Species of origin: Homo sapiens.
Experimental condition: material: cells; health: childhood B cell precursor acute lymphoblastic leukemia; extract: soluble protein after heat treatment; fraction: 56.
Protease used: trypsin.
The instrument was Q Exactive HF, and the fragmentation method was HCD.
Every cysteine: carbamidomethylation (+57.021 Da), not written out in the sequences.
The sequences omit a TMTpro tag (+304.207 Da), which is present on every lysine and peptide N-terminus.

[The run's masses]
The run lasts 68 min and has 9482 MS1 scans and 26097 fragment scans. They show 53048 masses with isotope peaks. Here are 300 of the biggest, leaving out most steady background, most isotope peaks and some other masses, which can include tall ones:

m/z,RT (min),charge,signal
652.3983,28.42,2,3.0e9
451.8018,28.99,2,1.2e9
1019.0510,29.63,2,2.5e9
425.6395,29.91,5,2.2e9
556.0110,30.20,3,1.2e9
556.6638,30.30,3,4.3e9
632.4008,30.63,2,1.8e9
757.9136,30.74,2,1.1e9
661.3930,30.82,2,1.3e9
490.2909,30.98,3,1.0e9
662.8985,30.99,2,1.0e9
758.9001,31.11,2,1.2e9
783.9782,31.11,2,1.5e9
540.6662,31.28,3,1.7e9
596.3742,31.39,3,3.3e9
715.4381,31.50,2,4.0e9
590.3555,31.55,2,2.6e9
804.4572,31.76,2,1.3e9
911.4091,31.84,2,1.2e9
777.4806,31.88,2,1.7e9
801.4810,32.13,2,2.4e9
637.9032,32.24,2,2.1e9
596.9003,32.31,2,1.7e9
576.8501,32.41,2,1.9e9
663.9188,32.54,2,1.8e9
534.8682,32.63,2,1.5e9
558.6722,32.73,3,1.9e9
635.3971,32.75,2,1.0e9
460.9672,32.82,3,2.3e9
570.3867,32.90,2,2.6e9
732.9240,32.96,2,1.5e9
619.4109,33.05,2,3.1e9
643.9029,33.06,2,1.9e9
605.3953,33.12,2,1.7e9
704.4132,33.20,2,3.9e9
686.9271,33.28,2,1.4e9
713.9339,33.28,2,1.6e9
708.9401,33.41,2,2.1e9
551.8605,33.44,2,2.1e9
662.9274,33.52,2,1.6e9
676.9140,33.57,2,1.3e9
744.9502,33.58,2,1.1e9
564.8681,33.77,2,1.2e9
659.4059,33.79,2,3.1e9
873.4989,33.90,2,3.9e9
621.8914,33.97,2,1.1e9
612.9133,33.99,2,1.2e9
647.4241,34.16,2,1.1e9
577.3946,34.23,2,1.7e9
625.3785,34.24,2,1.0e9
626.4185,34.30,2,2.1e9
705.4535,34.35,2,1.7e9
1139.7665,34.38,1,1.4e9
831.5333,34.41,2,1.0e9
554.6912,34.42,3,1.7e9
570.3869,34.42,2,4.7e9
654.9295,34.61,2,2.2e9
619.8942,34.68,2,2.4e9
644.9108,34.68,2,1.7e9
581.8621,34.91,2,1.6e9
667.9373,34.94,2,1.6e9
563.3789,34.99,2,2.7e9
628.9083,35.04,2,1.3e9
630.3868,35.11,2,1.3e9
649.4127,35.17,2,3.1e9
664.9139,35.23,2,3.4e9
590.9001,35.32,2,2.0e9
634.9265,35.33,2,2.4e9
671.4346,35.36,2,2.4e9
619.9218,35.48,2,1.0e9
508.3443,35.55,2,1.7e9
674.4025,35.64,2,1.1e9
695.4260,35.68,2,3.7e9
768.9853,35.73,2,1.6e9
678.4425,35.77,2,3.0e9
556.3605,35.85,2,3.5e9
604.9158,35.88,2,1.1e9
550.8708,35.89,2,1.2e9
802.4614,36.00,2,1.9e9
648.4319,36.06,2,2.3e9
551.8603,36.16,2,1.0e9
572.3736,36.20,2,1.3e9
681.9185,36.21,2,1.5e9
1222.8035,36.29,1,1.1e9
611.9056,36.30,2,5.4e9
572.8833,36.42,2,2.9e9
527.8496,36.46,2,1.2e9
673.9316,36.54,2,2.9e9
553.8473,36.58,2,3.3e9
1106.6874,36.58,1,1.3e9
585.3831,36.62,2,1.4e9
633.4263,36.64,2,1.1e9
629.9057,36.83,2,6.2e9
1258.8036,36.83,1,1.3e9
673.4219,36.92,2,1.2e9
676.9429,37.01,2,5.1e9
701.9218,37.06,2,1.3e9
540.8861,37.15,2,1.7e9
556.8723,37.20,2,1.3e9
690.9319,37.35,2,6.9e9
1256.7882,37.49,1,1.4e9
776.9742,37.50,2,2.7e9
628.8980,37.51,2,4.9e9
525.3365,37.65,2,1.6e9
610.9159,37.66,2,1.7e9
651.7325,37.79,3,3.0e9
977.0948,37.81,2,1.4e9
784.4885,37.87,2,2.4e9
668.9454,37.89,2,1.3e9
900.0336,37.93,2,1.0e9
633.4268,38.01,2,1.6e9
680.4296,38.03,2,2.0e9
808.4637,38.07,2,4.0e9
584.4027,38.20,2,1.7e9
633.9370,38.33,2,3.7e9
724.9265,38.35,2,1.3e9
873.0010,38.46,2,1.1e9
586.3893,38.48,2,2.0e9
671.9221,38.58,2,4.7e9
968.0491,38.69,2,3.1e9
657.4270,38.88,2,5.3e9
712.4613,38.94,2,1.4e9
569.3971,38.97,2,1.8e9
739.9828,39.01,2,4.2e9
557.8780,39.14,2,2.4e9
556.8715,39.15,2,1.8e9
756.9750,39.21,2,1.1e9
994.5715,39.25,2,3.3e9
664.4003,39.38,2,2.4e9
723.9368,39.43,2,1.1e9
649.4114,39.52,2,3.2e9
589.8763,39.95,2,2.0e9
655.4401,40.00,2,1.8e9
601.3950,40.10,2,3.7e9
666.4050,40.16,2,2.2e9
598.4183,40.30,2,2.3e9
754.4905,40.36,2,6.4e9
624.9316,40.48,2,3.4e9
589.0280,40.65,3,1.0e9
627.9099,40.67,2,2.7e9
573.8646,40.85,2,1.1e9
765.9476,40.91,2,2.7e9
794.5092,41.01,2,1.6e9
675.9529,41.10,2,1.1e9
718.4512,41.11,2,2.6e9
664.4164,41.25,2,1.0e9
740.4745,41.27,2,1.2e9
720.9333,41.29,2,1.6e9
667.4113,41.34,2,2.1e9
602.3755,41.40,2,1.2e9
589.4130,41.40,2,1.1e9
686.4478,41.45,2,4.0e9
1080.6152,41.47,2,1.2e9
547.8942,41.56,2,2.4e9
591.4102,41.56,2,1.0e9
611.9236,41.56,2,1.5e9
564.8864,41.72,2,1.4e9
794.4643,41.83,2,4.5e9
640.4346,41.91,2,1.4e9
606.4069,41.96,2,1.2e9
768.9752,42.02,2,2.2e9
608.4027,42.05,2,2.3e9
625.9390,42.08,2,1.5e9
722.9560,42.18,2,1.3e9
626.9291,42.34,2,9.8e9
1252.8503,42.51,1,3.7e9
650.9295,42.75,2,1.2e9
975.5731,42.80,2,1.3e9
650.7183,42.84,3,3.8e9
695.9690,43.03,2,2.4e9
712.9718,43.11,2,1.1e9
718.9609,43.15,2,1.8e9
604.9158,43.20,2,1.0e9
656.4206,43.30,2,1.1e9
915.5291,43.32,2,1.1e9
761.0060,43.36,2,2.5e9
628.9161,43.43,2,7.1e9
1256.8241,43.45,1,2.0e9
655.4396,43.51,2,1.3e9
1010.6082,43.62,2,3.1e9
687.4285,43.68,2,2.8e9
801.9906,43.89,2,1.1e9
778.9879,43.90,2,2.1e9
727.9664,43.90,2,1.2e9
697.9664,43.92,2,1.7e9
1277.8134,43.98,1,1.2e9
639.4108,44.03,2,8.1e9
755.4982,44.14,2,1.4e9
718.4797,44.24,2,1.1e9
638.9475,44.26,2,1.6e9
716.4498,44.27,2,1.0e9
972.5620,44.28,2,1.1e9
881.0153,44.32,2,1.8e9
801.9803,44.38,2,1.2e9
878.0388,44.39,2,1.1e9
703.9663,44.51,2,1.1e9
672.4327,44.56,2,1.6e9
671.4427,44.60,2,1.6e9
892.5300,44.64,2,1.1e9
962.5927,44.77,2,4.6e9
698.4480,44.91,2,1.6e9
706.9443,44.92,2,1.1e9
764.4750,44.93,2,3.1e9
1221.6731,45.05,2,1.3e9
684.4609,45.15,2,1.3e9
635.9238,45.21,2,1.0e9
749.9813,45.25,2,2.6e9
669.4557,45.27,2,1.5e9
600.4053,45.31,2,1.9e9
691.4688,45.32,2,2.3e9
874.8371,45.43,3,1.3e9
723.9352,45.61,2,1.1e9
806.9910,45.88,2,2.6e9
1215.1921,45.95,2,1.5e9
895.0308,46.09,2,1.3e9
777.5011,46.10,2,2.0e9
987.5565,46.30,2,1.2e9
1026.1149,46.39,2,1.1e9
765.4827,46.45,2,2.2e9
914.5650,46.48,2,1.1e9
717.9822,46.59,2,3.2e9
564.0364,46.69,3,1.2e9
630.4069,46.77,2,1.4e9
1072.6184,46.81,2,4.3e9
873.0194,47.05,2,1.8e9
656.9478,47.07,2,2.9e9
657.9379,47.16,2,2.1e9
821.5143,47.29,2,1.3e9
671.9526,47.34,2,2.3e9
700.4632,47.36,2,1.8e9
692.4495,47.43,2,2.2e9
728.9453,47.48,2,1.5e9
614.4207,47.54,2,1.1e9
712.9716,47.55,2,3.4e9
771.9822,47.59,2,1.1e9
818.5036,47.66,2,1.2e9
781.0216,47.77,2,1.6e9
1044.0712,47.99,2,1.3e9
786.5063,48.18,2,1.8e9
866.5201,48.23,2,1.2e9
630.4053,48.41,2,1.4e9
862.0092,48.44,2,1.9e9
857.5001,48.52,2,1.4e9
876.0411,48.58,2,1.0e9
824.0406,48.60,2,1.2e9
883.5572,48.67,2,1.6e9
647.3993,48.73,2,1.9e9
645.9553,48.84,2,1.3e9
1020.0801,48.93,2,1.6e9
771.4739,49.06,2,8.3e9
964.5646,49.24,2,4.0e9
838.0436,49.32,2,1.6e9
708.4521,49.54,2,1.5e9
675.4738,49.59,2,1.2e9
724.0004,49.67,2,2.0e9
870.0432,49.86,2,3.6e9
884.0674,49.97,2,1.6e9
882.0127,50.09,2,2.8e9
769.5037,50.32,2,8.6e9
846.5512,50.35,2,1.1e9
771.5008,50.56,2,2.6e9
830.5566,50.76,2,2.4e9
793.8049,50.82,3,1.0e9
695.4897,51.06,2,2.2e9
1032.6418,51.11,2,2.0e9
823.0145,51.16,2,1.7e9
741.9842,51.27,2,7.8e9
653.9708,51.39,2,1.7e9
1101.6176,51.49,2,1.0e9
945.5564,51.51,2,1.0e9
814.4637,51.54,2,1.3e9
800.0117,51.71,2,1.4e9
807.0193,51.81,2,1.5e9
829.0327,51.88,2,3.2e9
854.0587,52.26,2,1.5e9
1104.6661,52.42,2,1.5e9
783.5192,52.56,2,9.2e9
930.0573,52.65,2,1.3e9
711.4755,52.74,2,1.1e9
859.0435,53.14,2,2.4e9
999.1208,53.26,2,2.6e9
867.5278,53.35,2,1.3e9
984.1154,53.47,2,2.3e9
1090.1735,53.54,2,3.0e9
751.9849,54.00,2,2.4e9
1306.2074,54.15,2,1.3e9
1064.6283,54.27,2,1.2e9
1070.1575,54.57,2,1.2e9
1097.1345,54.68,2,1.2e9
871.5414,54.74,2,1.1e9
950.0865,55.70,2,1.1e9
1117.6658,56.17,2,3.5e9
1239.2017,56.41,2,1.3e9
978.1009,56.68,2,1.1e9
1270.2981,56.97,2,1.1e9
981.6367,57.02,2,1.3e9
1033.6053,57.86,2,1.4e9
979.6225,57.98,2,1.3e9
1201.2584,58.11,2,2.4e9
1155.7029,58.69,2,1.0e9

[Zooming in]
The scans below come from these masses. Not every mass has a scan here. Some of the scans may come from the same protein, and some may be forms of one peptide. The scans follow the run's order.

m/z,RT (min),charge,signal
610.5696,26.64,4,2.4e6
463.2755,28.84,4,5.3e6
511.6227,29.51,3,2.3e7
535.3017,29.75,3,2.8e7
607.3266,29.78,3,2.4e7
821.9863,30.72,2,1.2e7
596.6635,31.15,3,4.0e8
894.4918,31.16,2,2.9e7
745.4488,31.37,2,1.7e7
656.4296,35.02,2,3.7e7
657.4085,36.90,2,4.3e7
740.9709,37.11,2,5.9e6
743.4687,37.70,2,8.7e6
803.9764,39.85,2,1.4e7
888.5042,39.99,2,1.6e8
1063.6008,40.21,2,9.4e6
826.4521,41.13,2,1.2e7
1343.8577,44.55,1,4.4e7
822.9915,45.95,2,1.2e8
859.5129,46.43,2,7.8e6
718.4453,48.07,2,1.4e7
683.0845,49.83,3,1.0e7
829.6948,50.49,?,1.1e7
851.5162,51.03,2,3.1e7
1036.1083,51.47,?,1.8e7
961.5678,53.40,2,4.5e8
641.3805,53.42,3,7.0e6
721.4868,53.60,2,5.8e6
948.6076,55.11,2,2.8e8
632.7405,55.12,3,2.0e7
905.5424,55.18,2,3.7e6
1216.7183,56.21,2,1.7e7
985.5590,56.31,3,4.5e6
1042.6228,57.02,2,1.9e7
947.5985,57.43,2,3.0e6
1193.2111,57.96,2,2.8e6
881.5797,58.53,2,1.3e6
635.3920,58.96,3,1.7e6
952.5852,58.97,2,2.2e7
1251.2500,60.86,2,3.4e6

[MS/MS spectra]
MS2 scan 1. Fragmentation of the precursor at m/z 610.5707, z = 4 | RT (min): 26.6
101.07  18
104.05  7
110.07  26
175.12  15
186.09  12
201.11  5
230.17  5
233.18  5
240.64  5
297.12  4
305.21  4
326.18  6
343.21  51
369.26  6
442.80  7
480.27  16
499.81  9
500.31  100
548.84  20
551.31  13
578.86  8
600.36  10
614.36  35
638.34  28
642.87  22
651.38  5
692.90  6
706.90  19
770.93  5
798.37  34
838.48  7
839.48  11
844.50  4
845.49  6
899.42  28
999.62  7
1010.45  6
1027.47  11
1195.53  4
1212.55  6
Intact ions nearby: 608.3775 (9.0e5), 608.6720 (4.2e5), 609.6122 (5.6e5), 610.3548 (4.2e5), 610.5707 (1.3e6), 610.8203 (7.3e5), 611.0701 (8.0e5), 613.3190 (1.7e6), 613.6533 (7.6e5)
First choice: KFDPMGQQTCSAHPAR
ID confidence: 99%
Matched peaks: 101.07 (Imm-Q); 104.05 (Imm-M); 110.07 (Imm-H); 175.12 (y1); 186.09 (internal GQ); 240.64 (y4++); 305.21 (cleaved tag); 326.18 (y3-NH3); 343.21 (y3); 369.26 (b1++); 442.80 (b2++); 480.27 (y4); 500.31 (b3++); 548.84 (b4++); 551.31 (y5); 614.36 (b5++); 638.34 (y6); 642.87 (b6++); 706.90 (b7++); 770.93 (b8++); 798.37 (y7); 899.42 (y8); 999.62 (b3); 1010.45 (y9-NH3); 1027.47 (y9); 1195.53 (y11-NH3); 1212.55 (y11)

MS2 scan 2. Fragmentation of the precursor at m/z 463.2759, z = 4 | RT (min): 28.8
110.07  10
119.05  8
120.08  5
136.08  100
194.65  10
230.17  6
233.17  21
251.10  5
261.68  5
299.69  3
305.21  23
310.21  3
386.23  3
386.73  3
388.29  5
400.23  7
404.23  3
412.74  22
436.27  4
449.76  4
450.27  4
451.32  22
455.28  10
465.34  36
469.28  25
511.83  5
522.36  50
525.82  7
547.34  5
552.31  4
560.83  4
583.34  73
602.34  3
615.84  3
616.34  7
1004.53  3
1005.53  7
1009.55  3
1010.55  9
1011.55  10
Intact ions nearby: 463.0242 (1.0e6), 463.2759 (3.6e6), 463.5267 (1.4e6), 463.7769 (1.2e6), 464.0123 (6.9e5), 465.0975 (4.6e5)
First choice: none found

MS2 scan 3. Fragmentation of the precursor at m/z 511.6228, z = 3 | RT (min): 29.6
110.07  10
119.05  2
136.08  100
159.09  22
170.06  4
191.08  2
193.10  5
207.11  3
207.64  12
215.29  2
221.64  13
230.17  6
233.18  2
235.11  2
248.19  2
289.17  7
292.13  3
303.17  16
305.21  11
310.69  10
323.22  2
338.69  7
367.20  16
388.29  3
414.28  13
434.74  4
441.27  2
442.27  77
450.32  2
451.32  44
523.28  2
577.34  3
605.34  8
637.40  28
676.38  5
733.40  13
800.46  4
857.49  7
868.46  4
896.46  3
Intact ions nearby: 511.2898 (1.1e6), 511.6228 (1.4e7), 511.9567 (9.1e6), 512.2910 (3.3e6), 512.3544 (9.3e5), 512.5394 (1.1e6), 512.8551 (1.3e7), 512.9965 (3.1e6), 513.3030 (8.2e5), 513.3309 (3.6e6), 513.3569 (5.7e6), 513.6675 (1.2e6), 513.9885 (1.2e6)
First choice: HYAGYWK
ID confidence: 98%
Matched peaks: 110.07 (Imm-H); 136.08 (Imm-Y); 159.09 (Imm-W); 207.11 (internal YA-CO); 221.64 (b1++); 235.11 (internal YA); 292.13 (internal YAG); 303.17 (b2++); 305.21 (cleaved tag); 310.69 (y2-NH3++); 338.69 (b3++); 367.20 (b4++); 414.28 (a1); 442.27 (b1); 451.32 (y1); 577.34 (a2); 605.34 (b2); 637.40 (y2); 676.38 (b3); 733.40 (b4); 800.46 (y3); 857.49 (y4); 868.46 (a5); 896.46 (b5)

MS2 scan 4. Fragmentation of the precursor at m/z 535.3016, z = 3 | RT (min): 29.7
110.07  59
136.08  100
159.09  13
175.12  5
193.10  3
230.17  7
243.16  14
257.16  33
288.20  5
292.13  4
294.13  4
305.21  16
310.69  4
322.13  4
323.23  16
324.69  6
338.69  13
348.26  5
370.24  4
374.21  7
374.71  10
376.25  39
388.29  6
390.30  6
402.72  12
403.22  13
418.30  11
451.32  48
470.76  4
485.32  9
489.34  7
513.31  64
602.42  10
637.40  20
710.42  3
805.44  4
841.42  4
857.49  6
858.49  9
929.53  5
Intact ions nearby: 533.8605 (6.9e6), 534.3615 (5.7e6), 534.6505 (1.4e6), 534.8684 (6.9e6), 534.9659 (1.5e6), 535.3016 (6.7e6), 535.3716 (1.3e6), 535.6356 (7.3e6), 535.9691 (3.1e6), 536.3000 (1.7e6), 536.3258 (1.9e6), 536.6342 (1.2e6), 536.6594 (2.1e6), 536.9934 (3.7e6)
Compared with scan 3, the neutral mass is about 71.04 Da heavier. The peaks in common include that scan's y1, y2 and y4. Moved by the same mass, divided by the ion's charge: scan 3's b1 to 513.31 (b2 here), b1++ to 257.16 (b2++ here), b2++ to 338.69 (b3++ here), b3++ to 374.21 (b4++ here), b4++ to 402.72 (b5++ here).
First choice: AHYAGYWK
ID confidence: 99%
Matched peaks: 110.07 (Imm-H); 136.08 (Imm-Y); 159.09 (Imm-W); 257.16 (b2++); 292.13 (internal YAG); 305.21 (cleaved tag); 310.69 (y2-NH3++); 338.69 (b3++); 348.26 (a1); 374.21 (b4++); 376.25 (b1); 402.72 (b5++); 451.32 (y1); 485.32 (a2); 513.31 (b2); 637.40 (y2); 857.49 (y4)

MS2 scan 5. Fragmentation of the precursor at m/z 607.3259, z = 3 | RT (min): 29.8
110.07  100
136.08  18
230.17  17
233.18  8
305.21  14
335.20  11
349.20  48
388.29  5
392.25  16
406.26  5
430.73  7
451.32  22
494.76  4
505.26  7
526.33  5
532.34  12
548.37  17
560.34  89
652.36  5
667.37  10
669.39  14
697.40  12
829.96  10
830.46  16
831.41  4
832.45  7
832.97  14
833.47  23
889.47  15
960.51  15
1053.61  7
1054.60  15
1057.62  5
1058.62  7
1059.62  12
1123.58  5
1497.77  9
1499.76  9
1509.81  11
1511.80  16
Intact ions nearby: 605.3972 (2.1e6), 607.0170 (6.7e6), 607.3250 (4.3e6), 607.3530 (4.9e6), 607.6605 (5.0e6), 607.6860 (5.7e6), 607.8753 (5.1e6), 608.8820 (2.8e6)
First choice: SPAHYAGYW[Dioxidation]K
ID confidence: 90%
Matched peaks: 110.07 (Imm-H); 136.08 (Imm-Y); 305.21 (cleaved tag); 349.20 (b4++); 392.25 (b1); 430.73 (b5++); 451.32 (y1); 494.76 (b7++); 532.34 (a3); 560.34 (b3); 652.36 (y2-NH3); 669.39 (y2); 697.40 (b4); 832.45 (y3); 889.47 (y4); 960.51 (y5); 1123.58 (y6)

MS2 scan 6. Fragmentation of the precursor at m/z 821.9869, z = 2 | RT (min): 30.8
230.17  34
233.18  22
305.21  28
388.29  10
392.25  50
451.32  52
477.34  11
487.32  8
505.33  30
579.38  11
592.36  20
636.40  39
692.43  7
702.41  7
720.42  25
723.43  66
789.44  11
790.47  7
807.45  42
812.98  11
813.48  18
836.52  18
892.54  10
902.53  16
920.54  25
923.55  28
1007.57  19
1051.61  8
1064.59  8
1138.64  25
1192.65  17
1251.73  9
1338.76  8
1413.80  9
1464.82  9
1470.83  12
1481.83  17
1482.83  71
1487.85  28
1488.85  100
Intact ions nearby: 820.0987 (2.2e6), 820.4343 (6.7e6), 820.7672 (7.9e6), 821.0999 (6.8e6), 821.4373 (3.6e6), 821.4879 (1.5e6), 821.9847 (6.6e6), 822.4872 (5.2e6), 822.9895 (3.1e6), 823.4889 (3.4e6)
First choice: SISQSISGQK
ID confidence: 99%
Matched peaks: 305.21 (cleaved tag); 392.25 (b1); 451.32 (y1); 477.34 (a2); 487.32 (b2-H2O); 505.33 (b2); 579.38 (y2); 592.36 (b3); 636.40 (y3); 692.43 (a4); 702.41 (b4-H2O); 720.42 (b4); 723.43 (y4); 789.44 (b5-H2O); 807.45 (b5); 812.98 (precursor-H2O++); 813.48 (precursor-NH3++); 836.52 (y5); 892.54 (a6); 902.53 (b6-H2O); 920.54 (b6); 923.55 (y6); 1007.57 (b7); 1051.61 (y7); 1064.59 (b8); 1138.64 (y8); 1192.65 (b9); 1251.73 (y9)

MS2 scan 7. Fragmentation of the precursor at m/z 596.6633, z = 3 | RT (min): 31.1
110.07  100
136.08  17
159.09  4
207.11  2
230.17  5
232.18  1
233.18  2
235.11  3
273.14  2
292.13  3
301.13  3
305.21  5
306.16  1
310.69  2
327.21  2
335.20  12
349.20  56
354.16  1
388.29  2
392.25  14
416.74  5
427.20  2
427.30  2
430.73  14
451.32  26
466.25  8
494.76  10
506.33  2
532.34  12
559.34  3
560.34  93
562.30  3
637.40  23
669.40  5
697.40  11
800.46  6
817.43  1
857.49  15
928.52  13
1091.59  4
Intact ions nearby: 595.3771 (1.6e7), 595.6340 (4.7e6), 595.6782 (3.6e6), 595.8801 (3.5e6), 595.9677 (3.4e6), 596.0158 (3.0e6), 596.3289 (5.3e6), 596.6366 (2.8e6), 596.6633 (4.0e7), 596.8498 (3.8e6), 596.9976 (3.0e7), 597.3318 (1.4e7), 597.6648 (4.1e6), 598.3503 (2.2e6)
Against scan 5, this peptide measures about 31.99 Da lighter. Shared peaks include that scan's b1, b3, b4, b4++, b5++, b7++ and y1. Moved by the same mass: scan 5's y2 to 637.40, y3 to 800.46, y4 to 857.49, y5 to 928.52, y6 to 1091.59.
First choice: SPAHYAGYWK
ID confidence: 99%
Matched peaks: 110.07 (Imm-H); 136.08 (Imm-Y); 159.09 (Imm-W); 207.11 (internal YA-CO); 235.11 (internal YA); 273.14 (internal HY-CO); 292.13 (internal YAG); 301.13 (internal HY); 305.21 (cleaved tag); 306.16 (internal PAH); 310.69 (y2-NH3++); 349.20 (b4++); 392.25 (b1); 430.73 (b5++); 451.32 (y1); 466.25 (b6++); 494.76 (b7++); 532.34 (a3); 560.34 (b3); 637.40 (y2); 669.40 (a4); 697.40 (b4); 800.46 (y3); 857.49 (y4); 928.52 (y5); 1091.59 (y6)

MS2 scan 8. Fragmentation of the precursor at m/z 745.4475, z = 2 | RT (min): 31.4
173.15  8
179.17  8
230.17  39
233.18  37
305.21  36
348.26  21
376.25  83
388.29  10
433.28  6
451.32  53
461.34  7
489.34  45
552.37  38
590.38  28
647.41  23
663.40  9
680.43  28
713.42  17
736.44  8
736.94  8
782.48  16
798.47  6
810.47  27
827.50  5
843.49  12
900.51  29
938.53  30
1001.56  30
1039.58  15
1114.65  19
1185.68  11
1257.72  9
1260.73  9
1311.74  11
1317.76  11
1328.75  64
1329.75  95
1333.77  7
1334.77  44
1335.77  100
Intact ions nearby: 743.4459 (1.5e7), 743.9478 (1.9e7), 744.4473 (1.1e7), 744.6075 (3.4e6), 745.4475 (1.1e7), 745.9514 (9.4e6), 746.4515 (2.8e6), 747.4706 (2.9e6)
First choice: ALTGYQTK
ID confidence: 99%
Matched peaks: 305.21 (cleaved tag); 348.26 (a1); 376.25 (b1); 451.32 (y1); 461.34 (a2); 489.34 (b2); 552.37 (y2); 590.38 (b3); 647.41 (b4); 663.40 (y3-NH3); 680.43 (y3); 736.44 (precursor-H2O++); 736.94 (precursor-NH3++); 782.48 (a5); 810.47 (b5); 843.49 (y4); 900.51 (y5); 938.53 (b6); 1001.56 (y6); 1039.58 (b7); 1114.65 (y7)

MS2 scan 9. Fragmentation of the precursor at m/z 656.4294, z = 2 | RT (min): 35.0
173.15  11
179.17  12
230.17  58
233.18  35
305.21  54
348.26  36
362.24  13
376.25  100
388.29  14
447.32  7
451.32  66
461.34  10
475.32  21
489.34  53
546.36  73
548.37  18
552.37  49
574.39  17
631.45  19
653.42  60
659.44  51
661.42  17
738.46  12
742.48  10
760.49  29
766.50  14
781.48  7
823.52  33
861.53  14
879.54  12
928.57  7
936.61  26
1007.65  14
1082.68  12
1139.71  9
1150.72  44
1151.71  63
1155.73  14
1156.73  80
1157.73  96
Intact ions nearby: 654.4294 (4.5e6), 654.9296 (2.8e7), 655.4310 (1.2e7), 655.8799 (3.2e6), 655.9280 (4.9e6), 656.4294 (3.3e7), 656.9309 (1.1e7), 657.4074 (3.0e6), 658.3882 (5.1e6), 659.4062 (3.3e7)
First choice: ALGITTK
ID confidence: 99%
Matched peaks: 305.21 (cleaved tag); 348.26 (a1); 376.25 (b1); 451.32 (y1); 461.34 (a2); 489.34 (b2); 546.36 (b3); 552.37 (y2); 631.45 (a4); 653.42 (y3); 659.44 (b4); 742.48 (b5-H2O); 760.49 (b5); 766.50 (y4); 823.52 (y5); 861.53 (b6); 936.61 (y6)

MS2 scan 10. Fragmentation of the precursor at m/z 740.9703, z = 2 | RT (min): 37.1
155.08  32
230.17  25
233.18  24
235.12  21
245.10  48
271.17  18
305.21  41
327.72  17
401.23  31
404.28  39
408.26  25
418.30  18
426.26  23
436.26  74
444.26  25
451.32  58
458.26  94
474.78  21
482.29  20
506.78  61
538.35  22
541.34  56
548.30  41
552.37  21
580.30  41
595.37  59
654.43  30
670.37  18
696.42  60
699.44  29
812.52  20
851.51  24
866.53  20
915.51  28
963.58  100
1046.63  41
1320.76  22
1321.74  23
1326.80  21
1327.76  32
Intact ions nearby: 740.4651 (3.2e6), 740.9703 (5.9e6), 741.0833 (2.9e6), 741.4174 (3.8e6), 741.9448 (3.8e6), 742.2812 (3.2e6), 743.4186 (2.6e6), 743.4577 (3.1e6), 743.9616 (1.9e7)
First choice: LGGQVLGTK
ID confidence: 60%
Alternative assignments: LVPQMRK picked at isotope +1 (prob. 10%); something unlisted (prob. 30%)
Matched peaks (top candidate): 305.21 (cleaved tag); 418.30 (b1); 451.32 (y1); 552.37 (y2); 1046.63 (y8-NH3)

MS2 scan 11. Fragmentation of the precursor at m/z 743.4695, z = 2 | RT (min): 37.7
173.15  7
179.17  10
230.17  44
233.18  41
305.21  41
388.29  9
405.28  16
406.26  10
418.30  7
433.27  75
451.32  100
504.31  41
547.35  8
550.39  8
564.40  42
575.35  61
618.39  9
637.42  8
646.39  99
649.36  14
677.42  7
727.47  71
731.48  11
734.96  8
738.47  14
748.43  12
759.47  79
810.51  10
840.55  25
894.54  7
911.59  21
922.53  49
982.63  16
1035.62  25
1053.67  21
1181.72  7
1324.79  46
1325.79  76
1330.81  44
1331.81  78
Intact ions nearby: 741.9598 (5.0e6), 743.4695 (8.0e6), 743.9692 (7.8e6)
First choice: QAAAIYLK
ID confidence: 99%
Matched peaks: 305.21 (cleaved tag); 405.28 (a1); 433.27 (b1); 451.32 (y1); 504.31 (b2); 547.35 (a3); 564.40 (y2); 575.35 (b3); 618.39 (a4); 646.39 (b4); 727.47 (y3); 731.48 (a5); 734.96 (precursor-NH3++); 759.47 (b5); 840.55 (y4); 894.54 (a6); 911.59 (y5); 922.53 (b6); 982.63 (y6); 1035.62 (b7); 1053.67 (y7)

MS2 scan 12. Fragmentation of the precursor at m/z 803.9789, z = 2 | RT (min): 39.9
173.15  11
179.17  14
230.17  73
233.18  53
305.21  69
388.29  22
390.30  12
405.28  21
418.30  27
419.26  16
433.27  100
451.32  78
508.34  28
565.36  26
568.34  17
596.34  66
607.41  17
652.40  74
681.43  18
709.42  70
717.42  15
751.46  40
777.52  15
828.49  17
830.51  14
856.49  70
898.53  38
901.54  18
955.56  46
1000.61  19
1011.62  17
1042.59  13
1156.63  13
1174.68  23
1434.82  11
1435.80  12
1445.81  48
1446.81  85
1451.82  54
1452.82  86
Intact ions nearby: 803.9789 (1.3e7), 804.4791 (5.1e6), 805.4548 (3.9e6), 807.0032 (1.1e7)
First choice: QYLFVSNK
ID confidence: 99%
Matched peaks: 305.21 (cleaved tag); 405.28 (a1); 433.27 (b1); 451.32 (y1); 565.36 (y2); 568.34 (a2); 596.34 (b2); 652.40 (y3); 681.43 (a3); 709.42 (b3); 751.46 (y4); 828.49 (a4); 856.49 (b4); 898.53 (y5); 955.56 (b5); 1011.62 (y6); 1042.59 (b6); 1156.63 (b7); 1174.68 (y7)

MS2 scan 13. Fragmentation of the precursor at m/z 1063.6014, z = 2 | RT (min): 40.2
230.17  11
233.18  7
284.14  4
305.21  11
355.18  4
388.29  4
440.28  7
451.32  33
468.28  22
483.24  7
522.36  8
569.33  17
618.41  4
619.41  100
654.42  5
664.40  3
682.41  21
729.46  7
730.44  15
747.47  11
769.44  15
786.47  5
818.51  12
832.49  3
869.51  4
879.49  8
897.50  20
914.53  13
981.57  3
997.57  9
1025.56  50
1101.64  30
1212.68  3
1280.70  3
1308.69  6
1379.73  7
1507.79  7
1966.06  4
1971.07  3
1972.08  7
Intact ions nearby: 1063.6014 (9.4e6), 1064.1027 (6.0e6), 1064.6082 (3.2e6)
First choice: YTLSQQPWAQPAK
ID confidence: 99%
Matched peaks: 284.14 (internal PW); 305.21 (cleaved tag); 355.18 (internal PWA); 440.28 (a1); 451.32 (y1); 468.28 (b1); 483.24 (internal QPWA); 522.36 (y2); 569.33 (b2); 619.41 (y3); 654.42 (a3); 664.40 (b3-H2O); 682.41 (b3); 729.46 (y4-H2O); 730.44 (y4-NH3); 747.47 (y4); 769.44 (b4); 818.51 (y5); 869.51 (a5); 879.49 (b5-H2O); 897.50 (b5); 997.57 (a6); 1025.56 (b6); 1101.64 (y7); 1212.68 (y8-NH3); 1280.70 (a8); 1308.69 (b8); 1379.73 (b9); 1507.79 (b10)

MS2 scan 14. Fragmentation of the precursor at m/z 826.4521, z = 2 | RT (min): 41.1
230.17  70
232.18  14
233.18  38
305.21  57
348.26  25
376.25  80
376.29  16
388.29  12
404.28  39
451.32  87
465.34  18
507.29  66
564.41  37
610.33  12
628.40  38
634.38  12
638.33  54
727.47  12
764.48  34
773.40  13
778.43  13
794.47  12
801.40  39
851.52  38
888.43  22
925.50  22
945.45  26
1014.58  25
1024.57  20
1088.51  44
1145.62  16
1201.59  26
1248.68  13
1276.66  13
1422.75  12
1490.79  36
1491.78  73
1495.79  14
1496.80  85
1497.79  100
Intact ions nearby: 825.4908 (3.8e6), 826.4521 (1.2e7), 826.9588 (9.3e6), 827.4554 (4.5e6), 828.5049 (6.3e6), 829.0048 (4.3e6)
First choice: AMMYSGE[Methyl]LK
ID confidence: 90%
Matched peaks: 305.21 (cleaved tag); 348.26 (a1); 376.25 (b1); 451.32 (y1); 507.29 (b2); 564.41 (y2); 610.33 (a3); 638.33 (b3); 764.48 (y4); 773.40 (a4); 801.40 (b4); 851.52 (y5); 888.43 (b5); 945.45 (b6); 1014.58 (y6); 1088.51 (b7); 1145.62 (y7); 1201.59 (b8); 1276.66 (y8)

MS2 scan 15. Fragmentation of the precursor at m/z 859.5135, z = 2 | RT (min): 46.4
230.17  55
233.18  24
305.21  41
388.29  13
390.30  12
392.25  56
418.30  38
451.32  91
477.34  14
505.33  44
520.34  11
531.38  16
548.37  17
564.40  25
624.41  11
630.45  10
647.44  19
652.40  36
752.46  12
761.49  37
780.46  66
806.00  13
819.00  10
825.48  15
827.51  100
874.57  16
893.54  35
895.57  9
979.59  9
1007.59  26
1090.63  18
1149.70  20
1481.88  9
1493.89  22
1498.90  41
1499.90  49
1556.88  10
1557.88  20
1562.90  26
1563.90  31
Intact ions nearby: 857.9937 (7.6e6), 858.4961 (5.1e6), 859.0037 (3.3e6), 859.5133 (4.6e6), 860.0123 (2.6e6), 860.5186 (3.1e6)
First choice: SIFQINM[Oxidation]IK
ID confidence: 99%
Matched peaks: 305.21 (cleaved tag); 392.25 (b1); 451.32 (y1); 477.34 (a2); 505.33 (b2); 564.40 (y2); 624.41 (a3); 647.44 (y3-CH4SO); 652.40 (b3); 752.46 (a4); 761.49 (y4-CH4SO); 780.46 (b4); 825.48 (y4); 827.51 (precursor-CH4SO++); 874.57 (y5-CH4SO); 893.54 (b5); 979.59 (a6); 1007.59 (b6); 1090.63 (b7-CH4SO); 1149.70 (y7-CH4SO)

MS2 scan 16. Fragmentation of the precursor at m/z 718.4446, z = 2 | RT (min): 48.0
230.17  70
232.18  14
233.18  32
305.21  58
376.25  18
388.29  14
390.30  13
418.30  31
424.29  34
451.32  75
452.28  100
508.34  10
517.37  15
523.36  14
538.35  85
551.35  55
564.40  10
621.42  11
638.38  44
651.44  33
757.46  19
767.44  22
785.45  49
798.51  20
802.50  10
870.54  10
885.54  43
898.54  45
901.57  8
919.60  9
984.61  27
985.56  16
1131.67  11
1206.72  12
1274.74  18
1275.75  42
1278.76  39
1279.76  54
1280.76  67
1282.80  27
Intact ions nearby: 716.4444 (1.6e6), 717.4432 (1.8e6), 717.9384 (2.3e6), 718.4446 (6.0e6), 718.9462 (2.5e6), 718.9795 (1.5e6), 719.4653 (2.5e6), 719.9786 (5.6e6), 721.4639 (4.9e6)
First choice: FVSFISK
ID confidence: 99%
Matched peaks: 305.21 (cleaved tag); 424.29 (a1); 451.32 (y1); 452.28 (b1); 523.36 (a2); 538.35 (y2); 551.35 (b2); 638.38 (b3); 651.44 (y3); 757.46 (a4); 767.44 (b4-H2O); 785.45 (b4); 798.51 (y4); 870.54 (a5); 885.54 (y5); 898.54 (b5); 984.61 (y6); 985.56 (b6)

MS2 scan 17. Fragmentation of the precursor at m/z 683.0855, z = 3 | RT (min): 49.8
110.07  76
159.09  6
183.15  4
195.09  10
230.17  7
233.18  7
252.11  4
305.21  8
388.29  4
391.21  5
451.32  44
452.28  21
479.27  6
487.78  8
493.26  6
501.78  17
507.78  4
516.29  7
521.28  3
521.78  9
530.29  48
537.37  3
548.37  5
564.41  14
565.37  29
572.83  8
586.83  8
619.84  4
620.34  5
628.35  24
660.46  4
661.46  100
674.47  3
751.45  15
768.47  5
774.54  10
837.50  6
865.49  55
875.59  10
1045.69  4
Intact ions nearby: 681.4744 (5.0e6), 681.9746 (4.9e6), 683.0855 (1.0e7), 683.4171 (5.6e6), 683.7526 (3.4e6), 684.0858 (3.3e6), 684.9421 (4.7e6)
First choice: FIWNHGITLPLK
ID confidence: 99%
Matched peaks: 110.07 (Imm-H); 159.09 (Imm-W); 195.09 (internal HG); 252.11 (internal NH); 305.21 (cleaved tag); 451.32 (y1); 452.28 (b1); 493.26 (b5-NH3++); 501.78 (b5++); 521.28 (b6-H2O++); 521.78 (b6-NH3++); 530.29 (b6++); 537.37 (a2); 564.41 (y2); 565.37 (b2); 586.83 (b7++); 628.35 (b8-H2O++); 661.46 (y3); 751.45 (b3); 774.54 (y4); 837.50 (a4); 865.49 (b4); 875.59 (y5); 1045.69 (y7)

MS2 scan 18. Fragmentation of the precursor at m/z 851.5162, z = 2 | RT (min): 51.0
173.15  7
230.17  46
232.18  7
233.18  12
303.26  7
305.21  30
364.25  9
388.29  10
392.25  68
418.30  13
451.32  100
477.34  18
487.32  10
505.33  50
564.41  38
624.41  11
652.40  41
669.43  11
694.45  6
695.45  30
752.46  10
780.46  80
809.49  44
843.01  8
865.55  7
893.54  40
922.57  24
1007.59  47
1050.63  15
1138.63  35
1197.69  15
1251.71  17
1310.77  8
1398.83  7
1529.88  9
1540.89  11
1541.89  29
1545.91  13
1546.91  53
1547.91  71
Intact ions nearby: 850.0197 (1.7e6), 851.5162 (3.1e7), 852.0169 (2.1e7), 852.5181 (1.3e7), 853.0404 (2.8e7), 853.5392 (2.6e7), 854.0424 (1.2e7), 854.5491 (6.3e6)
Compared with scan 15, this peptide measures about 15.99 Da lighter. Shared peaks include that scan's b1, b2, b3, b4, b5, b6, y1 and y2. Shifted by that mass: scan 15's y4 to 809.49.
First choice: SIFQINMIK
ID confidence: 99%
Matched peaks: 305.21 (cleaved tag); 364.25 (a1); 392.25 (b1); 451.32 (y1); 477.34 (a2); 487.32 (b2-H2O); 505.33 (b2); 564.41 (y2); 624.41 (a3); 652.40 (b3); 695.45 (y3); 752.46 (a4); 780.46 (b4); 809.49 (y4); 843.01 (precursor-NH3++); 865.55 (a5); 893.54 (b5); 922.57 (y5); 1007.59 (b6); 1050.63 (y6); 1138.63 (b7); 1197.69 (y7); 1251.71 (b8); 1310.77 (y8)

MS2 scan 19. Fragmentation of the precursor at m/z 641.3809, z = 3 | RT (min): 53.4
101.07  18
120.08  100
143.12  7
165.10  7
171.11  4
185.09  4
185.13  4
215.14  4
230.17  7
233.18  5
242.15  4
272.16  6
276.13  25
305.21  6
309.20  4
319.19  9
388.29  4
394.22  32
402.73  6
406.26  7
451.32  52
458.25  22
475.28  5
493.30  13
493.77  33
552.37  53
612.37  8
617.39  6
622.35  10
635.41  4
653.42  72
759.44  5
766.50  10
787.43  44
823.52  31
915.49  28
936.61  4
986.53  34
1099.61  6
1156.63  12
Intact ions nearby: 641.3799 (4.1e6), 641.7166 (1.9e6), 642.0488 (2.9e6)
Compared with scan 9, the neutral mass is about 610.28 Da heavier. Shared peaks include that scan's y1, y2, y3, y4, y5 and y6. Moved by the same mass: scan 9's b1 to 986.53 (b6 here), b2 to 1099.61 (b7 here), b3 to 1156.63 (b8 here).
First choice: TSFFQALGITTK
ID confidence: 99%
Matched peaks: 101.07 (Imm-Q); 120.08 (Imm-F); 143.12 (internal LG-CO); 171.11 (internal LG); 185.13 (internal AL); 215.14 (internal IT); 242.15 (internal ALG); 272.16 (internal GIT); 276.13 (internal FQ); 305.21 (cleaved tag); 406.26 (b1); 451.32 (y1); 475.28 (b2-H2O); 493.30 (b2); 552.37 (y2); 612.37 (a3); 622.35 (b3-H2O); 635.41 (y3-H2O); 653.42 (y3); 759.44 (a4); 766.50 (y4); 787.43 (b4); 823.52 (y5); 915.49 (b5); 936.61 (y6); 986.53 (b6); 1099.61 (b7); 1156.63 (b8)

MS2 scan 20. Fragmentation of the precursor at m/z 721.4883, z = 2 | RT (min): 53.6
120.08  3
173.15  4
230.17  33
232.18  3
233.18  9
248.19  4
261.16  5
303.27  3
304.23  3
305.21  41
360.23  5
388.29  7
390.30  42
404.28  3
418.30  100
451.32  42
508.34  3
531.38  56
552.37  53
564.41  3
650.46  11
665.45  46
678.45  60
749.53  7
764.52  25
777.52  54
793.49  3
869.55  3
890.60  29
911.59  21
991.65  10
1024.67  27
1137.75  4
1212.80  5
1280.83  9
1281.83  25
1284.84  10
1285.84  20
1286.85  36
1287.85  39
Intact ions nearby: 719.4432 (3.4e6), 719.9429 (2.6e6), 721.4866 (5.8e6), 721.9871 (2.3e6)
First choice: ILFVITK
ID confidence: 50%
Alternative assignments: LIFVLTK (prob. 50%)
Matched peaks (top candidate): 120.08 (Imm-F); 261.16 (internal LF); 305.21 (cleaved tag); 360.23 (internal LFV); 390.30 (a1); 418.30 (b1); 451.32 (y1); 531.38 (b2); 552.37 (y2); 650.46 (a3); 665.45 (y3); 678.45 (b3); 749.53 (a4); 764.52 (y4); 777.52 (b4); 890.60 (b5); 911.59 (y5); 991.65 (b6); 1024.67 (y6)

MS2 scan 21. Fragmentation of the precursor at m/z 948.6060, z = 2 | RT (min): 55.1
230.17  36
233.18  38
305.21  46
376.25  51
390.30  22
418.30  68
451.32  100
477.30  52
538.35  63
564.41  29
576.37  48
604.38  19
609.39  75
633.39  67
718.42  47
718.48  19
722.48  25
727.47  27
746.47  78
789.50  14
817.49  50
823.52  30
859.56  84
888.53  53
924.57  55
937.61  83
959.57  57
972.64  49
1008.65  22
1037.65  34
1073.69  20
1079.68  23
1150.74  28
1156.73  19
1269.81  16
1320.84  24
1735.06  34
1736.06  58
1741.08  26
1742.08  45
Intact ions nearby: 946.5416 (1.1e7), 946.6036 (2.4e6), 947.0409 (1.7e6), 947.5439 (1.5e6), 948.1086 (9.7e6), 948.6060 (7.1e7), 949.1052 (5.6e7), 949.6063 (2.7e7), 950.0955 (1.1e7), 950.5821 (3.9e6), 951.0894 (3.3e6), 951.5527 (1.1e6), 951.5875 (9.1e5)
First choice: ATVGILITTIASK
ID confidence: 99%
Matched peaks: 305.21 (cleaved tag); 376.25 (b1); 451.32 (y1); 477.30 (b2); 538.35 (y2); 576.37 (b3); 609.39 (y3); 633.39 (b4); 718.48 (a5); 722.48 (y4); 746.47 (b5); 823.52 (y5); 859.56 (b6); 924.57 (y6); 972.64 (b7); 1037.65 (y7); 1073.69 (b8); 1150.74 (y8); 1156.73 (b9-H2O); 1269.81 (b10-H2O); 1320.84 (y10)
Likely also present: LWNVAAPLYLK (2+), giving 564.41 (y2); 604.38 (b2); 718.42 (b3); 727.47 (y3); 817.49 (b4); 888.53 (b5); 937.61 (y5); 959.57 (b6); 1008.65 (y6); 1079.68 (y7)

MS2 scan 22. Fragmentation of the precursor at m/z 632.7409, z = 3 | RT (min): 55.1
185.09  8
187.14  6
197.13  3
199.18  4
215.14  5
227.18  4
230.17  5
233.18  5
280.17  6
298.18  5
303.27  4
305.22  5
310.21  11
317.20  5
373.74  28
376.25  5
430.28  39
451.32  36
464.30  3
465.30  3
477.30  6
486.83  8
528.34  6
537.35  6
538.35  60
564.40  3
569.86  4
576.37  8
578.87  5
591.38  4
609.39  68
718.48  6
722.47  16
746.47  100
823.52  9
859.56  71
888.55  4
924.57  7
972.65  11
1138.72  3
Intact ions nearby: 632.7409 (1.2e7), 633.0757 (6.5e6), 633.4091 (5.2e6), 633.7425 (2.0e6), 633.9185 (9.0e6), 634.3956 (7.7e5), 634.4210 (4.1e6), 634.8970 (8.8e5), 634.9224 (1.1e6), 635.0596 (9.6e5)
The same neutral mass as scan 21, at another charge and at about the same time. Shared peaks include scan 21's b6, b7, y1, y2, y3, y4, y5 and y6.
First choice: ATVGILITTIASK
ID confidence: 99%
Matched peaks: 187.14 (internal IT-CO); 197.13 (internal IT-H2O); 199.18 (internal IL-CO); 215.14 (internal IT); 227.18 (internal IL); 305.22 (cleaved tag); 376.25 (b1); 451.32 (y1); 477.30 (b2); 538.35 (y2); 576.37 (b3); 591.38 (y3-H2O); 609.39 (y3); 718.48 (a5); 722.47 (y4); 746.47 (b5); 823.52 (y5); 859.56 (b6); 924.57 (y6); 972.65 (b7)

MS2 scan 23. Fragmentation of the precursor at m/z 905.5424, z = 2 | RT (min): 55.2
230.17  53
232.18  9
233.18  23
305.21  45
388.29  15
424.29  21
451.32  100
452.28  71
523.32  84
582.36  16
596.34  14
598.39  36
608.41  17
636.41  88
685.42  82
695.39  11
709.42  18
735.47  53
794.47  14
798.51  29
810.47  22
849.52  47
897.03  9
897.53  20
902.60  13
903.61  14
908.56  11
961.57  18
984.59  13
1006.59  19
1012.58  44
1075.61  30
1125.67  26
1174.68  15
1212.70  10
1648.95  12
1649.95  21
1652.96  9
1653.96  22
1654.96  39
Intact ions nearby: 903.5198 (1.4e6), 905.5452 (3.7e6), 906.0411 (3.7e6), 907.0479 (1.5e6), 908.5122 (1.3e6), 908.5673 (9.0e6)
First choice: FALVNYISFK
ID confidence: 99%
Matched peaks: 305.21 (cleaved tag); 424.29 (a1); 451.32 (y1); 452.28 (b1); 523.32 (b2); 598.39 (y2); 608.41 (a3); 636.41 (b3); 685.42 (y3); 735.47 (b4); 798.51 (y4); 849.52 (b5); 897.03 (precursor-NH3++); 961.57 (y5); 984.59 (a6); 1012.58 (b6); 1075.61 (y6); 1125.67 (b7); 1174.68 (y7); 1212.70 (b8)

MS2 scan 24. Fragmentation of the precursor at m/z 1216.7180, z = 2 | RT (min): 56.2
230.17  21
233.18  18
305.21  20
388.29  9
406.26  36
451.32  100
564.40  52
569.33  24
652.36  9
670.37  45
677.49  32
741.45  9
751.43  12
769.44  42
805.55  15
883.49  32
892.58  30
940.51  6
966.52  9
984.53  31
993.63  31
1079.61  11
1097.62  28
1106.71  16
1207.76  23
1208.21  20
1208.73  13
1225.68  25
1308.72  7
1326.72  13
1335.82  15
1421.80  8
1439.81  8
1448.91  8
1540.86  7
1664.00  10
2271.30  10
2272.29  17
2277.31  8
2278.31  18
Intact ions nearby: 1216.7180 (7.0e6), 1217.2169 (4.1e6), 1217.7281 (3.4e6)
First choice: TYTVNTLQTLTSQLLK
ID confidence: 99%
Matched peaks: 305.21 (cleaved tag); 406.26 (b1); 451.32 (y1); 564.40 (y2); 569.33 (b2); 652.36 (b3-H2O); 670.37 (b3); 677.49 (y3); 741.45 (a4); 751.43 (b4-H2O); 769.44 (b4); 805.55 (y4); 883.49 (b5); 892.58 (y5); 966.52 (b6-H2O); 984.53 (b6); 993.63 (y6); 1079.61 (b7-H2O); 1097.62 (b7); 1106.71 (y7); 1207.76 (y8); 1208.21 (precursor-NH3++); 1225.68 (b8); 1308.72 (b9-H2O); 1326.72 (b9); 1335.82 (y9); 1421.80 (b10-H2O); 1439.81 (b10); 1448.91 (y10); 1540.86 (b11); 1664.00 (y12)

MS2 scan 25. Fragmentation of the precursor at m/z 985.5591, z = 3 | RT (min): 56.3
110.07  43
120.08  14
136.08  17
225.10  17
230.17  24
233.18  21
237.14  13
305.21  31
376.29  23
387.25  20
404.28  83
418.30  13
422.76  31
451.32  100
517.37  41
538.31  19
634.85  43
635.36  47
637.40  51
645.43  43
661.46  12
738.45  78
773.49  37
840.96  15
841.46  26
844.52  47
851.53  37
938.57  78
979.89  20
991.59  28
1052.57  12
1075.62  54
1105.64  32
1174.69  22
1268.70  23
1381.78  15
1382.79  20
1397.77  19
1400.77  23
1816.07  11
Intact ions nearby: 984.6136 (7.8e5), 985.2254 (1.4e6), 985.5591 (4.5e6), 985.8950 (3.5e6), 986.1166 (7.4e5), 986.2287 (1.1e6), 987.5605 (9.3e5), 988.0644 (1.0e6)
First choice: VLQQAFNYLNQGVVHSITWK picked at isotope +1
ID confidence: 90%
Matched peaks: 110.07 (Imm-H); 120.08 (Imm-F); 136.08 (Imm-Y); 225.10 (internal HS); 237.14 (internal VH); 305.21 (cleaved tag); 376.29 (a1); 404.28 (b1); 451.32 (y1); 517.37 (b2); 538.31 (y6++); 637.40 (y2); 645.43 (b3); 738.45 (y3); 773.49 (b4); 844.52 (b5); 851.53 (y4); 938.57 (y5); 991.59 (b6); 1075.62 (y6); 1105.64 (b7); 1174.69 (y7); 1268.70 (b8); 1381.78 (b9); 1382.79 (b9 M+1)

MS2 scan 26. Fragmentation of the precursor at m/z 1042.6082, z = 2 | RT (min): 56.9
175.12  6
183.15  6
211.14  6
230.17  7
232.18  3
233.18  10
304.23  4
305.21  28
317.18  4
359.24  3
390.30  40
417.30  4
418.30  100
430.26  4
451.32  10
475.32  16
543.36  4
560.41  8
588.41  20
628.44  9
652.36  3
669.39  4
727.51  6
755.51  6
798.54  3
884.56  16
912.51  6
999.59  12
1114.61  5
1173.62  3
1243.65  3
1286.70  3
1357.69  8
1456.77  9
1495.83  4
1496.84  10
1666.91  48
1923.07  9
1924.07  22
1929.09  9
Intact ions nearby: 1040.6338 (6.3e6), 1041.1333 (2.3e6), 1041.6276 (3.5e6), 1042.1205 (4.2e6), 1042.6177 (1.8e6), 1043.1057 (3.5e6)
First choice: LPIVNEDDELVAIIAR
ID confidence: 90%
Matched peaks: 175.12 (y1); 183.15 (internal PI-CO); 211.14 (internal PI); 305.21 (cleaved tag); 359.24 (y3); 390.30 (a1); 418.30 (b1); 543.36 (y5); 628.44 (b3); 727.51 (b4); 755.51 (y7); 884.56 (y8); 999.59 (y9); 1114.61 (y10); 1243.65 (y11); 1357.69 (y12); 1456.77 (y13); 1666.91 (y15)

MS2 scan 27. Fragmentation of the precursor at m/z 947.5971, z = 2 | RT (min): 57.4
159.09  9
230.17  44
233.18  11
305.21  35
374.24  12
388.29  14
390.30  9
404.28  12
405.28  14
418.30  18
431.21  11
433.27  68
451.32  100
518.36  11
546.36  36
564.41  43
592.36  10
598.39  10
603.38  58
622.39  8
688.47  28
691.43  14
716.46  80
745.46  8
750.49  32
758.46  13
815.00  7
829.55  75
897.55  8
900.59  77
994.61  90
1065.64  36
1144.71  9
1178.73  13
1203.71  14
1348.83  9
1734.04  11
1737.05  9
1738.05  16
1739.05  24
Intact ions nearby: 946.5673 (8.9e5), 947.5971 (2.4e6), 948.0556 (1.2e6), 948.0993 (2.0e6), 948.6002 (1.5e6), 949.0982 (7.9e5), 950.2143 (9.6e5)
First choice: QLGIIAPFWLK
ID confidence: 99%
Matched peaks: 159.09 (Imm-W); 305.21 (cleaved tag); 405.28 (a1); 431.21 (internal PFW); 433.27 (b1); 451.32 (y1); 518.36 (a2); 546.36 (b2); 564.41 (y2); 603.38 (b3); 688.47 (a4); 716.46 (b4); 750.49 (y3); 829.55 (b5); 897.55 (y4); 900.59 (b6); 994.61 (y5); 1065.64 (y6); 1144.71 (b8); 1178.73 (y7); 1348.83 (y9)

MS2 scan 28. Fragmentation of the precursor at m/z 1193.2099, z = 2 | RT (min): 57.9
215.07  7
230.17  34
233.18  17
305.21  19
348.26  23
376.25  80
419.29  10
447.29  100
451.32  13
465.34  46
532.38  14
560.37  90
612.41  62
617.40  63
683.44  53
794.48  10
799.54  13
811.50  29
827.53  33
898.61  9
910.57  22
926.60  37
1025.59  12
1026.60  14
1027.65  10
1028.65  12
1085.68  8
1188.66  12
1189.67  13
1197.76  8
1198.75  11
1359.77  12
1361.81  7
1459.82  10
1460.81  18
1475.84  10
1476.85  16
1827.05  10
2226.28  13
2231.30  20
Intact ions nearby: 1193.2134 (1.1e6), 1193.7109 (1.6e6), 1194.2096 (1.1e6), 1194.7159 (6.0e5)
First choice: unassigned

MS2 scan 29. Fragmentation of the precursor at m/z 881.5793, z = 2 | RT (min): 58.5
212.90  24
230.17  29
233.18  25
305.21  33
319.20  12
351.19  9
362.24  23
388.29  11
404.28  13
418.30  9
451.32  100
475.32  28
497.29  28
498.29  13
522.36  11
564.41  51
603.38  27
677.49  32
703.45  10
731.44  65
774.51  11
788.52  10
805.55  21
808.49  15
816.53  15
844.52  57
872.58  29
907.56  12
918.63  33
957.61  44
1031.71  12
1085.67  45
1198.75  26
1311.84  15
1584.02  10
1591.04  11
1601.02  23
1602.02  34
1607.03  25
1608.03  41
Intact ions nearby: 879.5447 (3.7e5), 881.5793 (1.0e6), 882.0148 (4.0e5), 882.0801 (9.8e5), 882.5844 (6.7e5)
First choice: GLQQILQLLK
ID confidence: 99%
Matched peaks: 305.21 (cleaved tag); 362.24 (b1); 451.32 (y1); 475.32 (b2); 564.41 (y2); 603.38 (b3); 677.49 (y3); 703.45 (a4); 731.44 (b4); 788.52 (y4-NH3); 805.55 (y4); 816.53 (a5); 844.52 (b5); 918.63 (y5); 957.61 (b6); 1031.71 (y6); 1085.67 (b7); 1198.75 (b8); 1311.84 (b9)

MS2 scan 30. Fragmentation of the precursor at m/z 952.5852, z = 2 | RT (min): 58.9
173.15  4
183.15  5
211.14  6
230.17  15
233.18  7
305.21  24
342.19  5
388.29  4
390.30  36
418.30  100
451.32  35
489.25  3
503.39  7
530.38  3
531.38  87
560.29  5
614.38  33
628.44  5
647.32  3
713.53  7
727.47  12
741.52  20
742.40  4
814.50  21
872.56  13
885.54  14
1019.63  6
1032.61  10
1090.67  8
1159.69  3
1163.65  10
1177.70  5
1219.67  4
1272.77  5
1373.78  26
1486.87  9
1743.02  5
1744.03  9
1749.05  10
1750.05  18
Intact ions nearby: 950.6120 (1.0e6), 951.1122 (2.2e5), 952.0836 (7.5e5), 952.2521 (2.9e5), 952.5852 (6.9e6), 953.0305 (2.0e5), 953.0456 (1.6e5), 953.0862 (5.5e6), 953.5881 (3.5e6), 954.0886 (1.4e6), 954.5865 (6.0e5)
First choice: ILPIMFASLYK
ID confidence: 99%
Matched peaks: 183.15 (internal LP-CO); 211.14 (internal LP); 305.21 (cleaved tag); 342.19 (internal PIM); 390.30 (a1); 418.30 (b1); 451.32 (y1); 489.25 (internal PIMF); 503.39 (a2); 531.38 (b2); 560.29 (internal PIMFA); 614.38 (y2); 628.44 (b3); 647.32 (internal PIMFAS); 713.53 (a4); 727.47 (y3); 741.52 (b4); 814.50 (y4); 872.56 (b5); 885.54 (y5); 1019.63 (b6); 1032.61 (y6); 1090.67 (b7); 1159.69 (b8-H2O); 1163.65 (y7); 1177.70 (b8); 1272.77 (b9-H2O); 1373.78 (y9); 1486.87 (y10)

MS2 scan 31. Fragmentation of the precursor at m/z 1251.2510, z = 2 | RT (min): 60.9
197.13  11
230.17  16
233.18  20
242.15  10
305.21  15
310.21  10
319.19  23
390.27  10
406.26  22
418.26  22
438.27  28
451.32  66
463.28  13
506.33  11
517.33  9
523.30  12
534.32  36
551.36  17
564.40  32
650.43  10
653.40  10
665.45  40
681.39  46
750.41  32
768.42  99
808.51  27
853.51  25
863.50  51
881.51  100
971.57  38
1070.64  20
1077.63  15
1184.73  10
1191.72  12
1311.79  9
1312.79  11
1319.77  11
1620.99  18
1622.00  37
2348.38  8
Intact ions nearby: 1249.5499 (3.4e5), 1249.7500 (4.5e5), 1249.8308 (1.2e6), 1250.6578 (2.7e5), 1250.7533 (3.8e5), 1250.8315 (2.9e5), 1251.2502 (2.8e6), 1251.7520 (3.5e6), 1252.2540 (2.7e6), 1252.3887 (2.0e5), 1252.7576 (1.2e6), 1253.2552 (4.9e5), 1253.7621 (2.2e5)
First choice: TGAFSIPVIQIVYE[Methyl]TLK
ID confidence: 90%
Matched peaks: 197.13 (internal PV); 242.15 (internal IQ); 305.21 (cleaved tag); 310.21 (internal IPV); 406.26 (b1); 438.27 (internal PVIQ); 451.32 (y1); 463.28 (b2); 506.33 (a3); 534.32 (b3); 551.36 (internal PVIQI); 564.40 (y2); 650.43 (internal PVIQIV); 653.40 (a4); 665.45 (y3); 681.39 (b4); 750.41 (b5-H2O); 768.42 (b5); 808.51 (y4); 853.51 (a6); 863.50 (b6-H2O); 881.51 (b6); 971.57 (y5); 1070.64 (y6); 1077.63 (b8); 1311.79 (y8); 1312.79 (y8 M+1); 1620.99 (y11)

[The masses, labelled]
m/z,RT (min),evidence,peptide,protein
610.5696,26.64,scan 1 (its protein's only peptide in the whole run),KFDPMGQQTCSAHPAR,NOP10 (rests on one peptide)
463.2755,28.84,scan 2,unlabelled,-
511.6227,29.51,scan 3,HYAGYWK,ECI1
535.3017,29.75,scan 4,AHYAGYWK,ECI1
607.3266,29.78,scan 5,SPAHYAGYW[Dioxidation]K,ECI1
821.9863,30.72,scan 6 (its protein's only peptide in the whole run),SISQSISGQK,GATAD2B (rests on one peptide)
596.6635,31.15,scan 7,SPAHYAGYWK,ECI1
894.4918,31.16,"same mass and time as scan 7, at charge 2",SPAHYAGYWK,ECI1
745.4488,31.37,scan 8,ALTGYQTK,DDX46
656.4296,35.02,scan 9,ALGITTK,RPLP0 (or a close relative)
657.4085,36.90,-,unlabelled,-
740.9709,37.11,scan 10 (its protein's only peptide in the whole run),LGGQVLGTK (uncertain),"INO80B, if the peptide is right (rests on one peptide)"
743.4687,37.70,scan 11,QAAAIYLK,IPO8
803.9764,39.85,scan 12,QYLFVSNK,COG3
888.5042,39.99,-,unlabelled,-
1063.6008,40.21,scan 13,YTLSQQPWAQPAK,COG3
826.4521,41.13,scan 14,AMMYSGE[Methyl]LK,IMPDH2
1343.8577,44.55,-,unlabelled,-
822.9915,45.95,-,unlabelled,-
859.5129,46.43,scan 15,SIFQINM[Oxidation]IK,IMPDH2
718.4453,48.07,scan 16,FVSFISK,ECI1
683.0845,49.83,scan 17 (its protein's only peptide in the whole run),FIWNHGITLPLK,TAF7 (rests on one peptide)
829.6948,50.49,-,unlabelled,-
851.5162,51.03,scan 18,SIFQINMIK,IMPDH2
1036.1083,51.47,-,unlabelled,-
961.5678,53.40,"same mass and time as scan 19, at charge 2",TSFFQALGITTK,RPLP0 (or a close relative)
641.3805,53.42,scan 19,TSFFQALGITTK,RPLP0 (or a close relative)
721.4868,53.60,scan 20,ILFVITK (I or L uncertain),TNPO1 (or a close relative)
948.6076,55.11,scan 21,ATVGILITTIASK,TNPO1
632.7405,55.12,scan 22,ATVGILITTIASK,TNPO1
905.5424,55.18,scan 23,FALVNYISFK,"SERPINA1 of Bos taurus, a contaminant"
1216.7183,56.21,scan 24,TYTVNTLQTLTSQLLK,COG3
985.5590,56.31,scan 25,VLQQAFNYLNQGVVHSITWK picked at isotope +1,IPO8
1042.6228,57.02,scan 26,LPIVNEDDELVAIIAR,IMPDH2
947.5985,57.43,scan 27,QLGIIAPFWLK,ECI1
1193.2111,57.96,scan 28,unlabelled,-
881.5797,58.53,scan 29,GLQQILQLLK,TNPO1
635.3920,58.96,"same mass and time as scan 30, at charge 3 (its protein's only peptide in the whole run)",ILPIMFASLYK,PPP2R5A (rests on one peptide)
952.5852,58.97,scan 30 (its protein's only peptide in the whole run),ILPIMFASLYK,PPP2R5A (rests on one peptide)
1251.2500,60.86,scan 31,TGAFSIPVIQIVYE[Methyl]TLK,DDX1

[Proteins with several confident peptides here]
- Scans 3, 4, 5, 7, 16 and 27: 5 peptides of Enoyl-CoA delta isomerase 1, mitochondrial (ECI1, P42126). These scans cover residues 117-126, 180-190 and 277-283 of its 302 residues.
- Scans 9 and 19: 2 peptides of Large ribosomal subunit protein uL10 (RPLP0, P05388). These scans cover residues 135-146 of its 317 residues. Each could also come from a close relative.
- Scans 11 and 25: 2 peptides of Importin-8 (IPO8, O15397). These scans cover residues 54-61 and 322-341 of its 1037 residues.
- Scans 12, 13 and 24: 3 peptides of Conserved oligomeric Golgi complex subunit 3 (COG3, Q96JB2). These scans cover residues 161-168, 265-280 and 733-745 of its 828 residues.
- Scans 14, 15, 18 and 26: 3 peptides of Inosine-5'-monophosphate dehydrogenase 2 (IMPDH2, P12268). These scans cover residues 209-224, 280-288 and 481-489 of its 514 residues.
- Scans 20, 21, 22 and 29: 3 peptides of Transportin-1 (TNPO1, Q92973). These scans cover residues 19-28, 58-64 and 116-128 of its 898 residues. 1 of the peptides could also come from a close relative.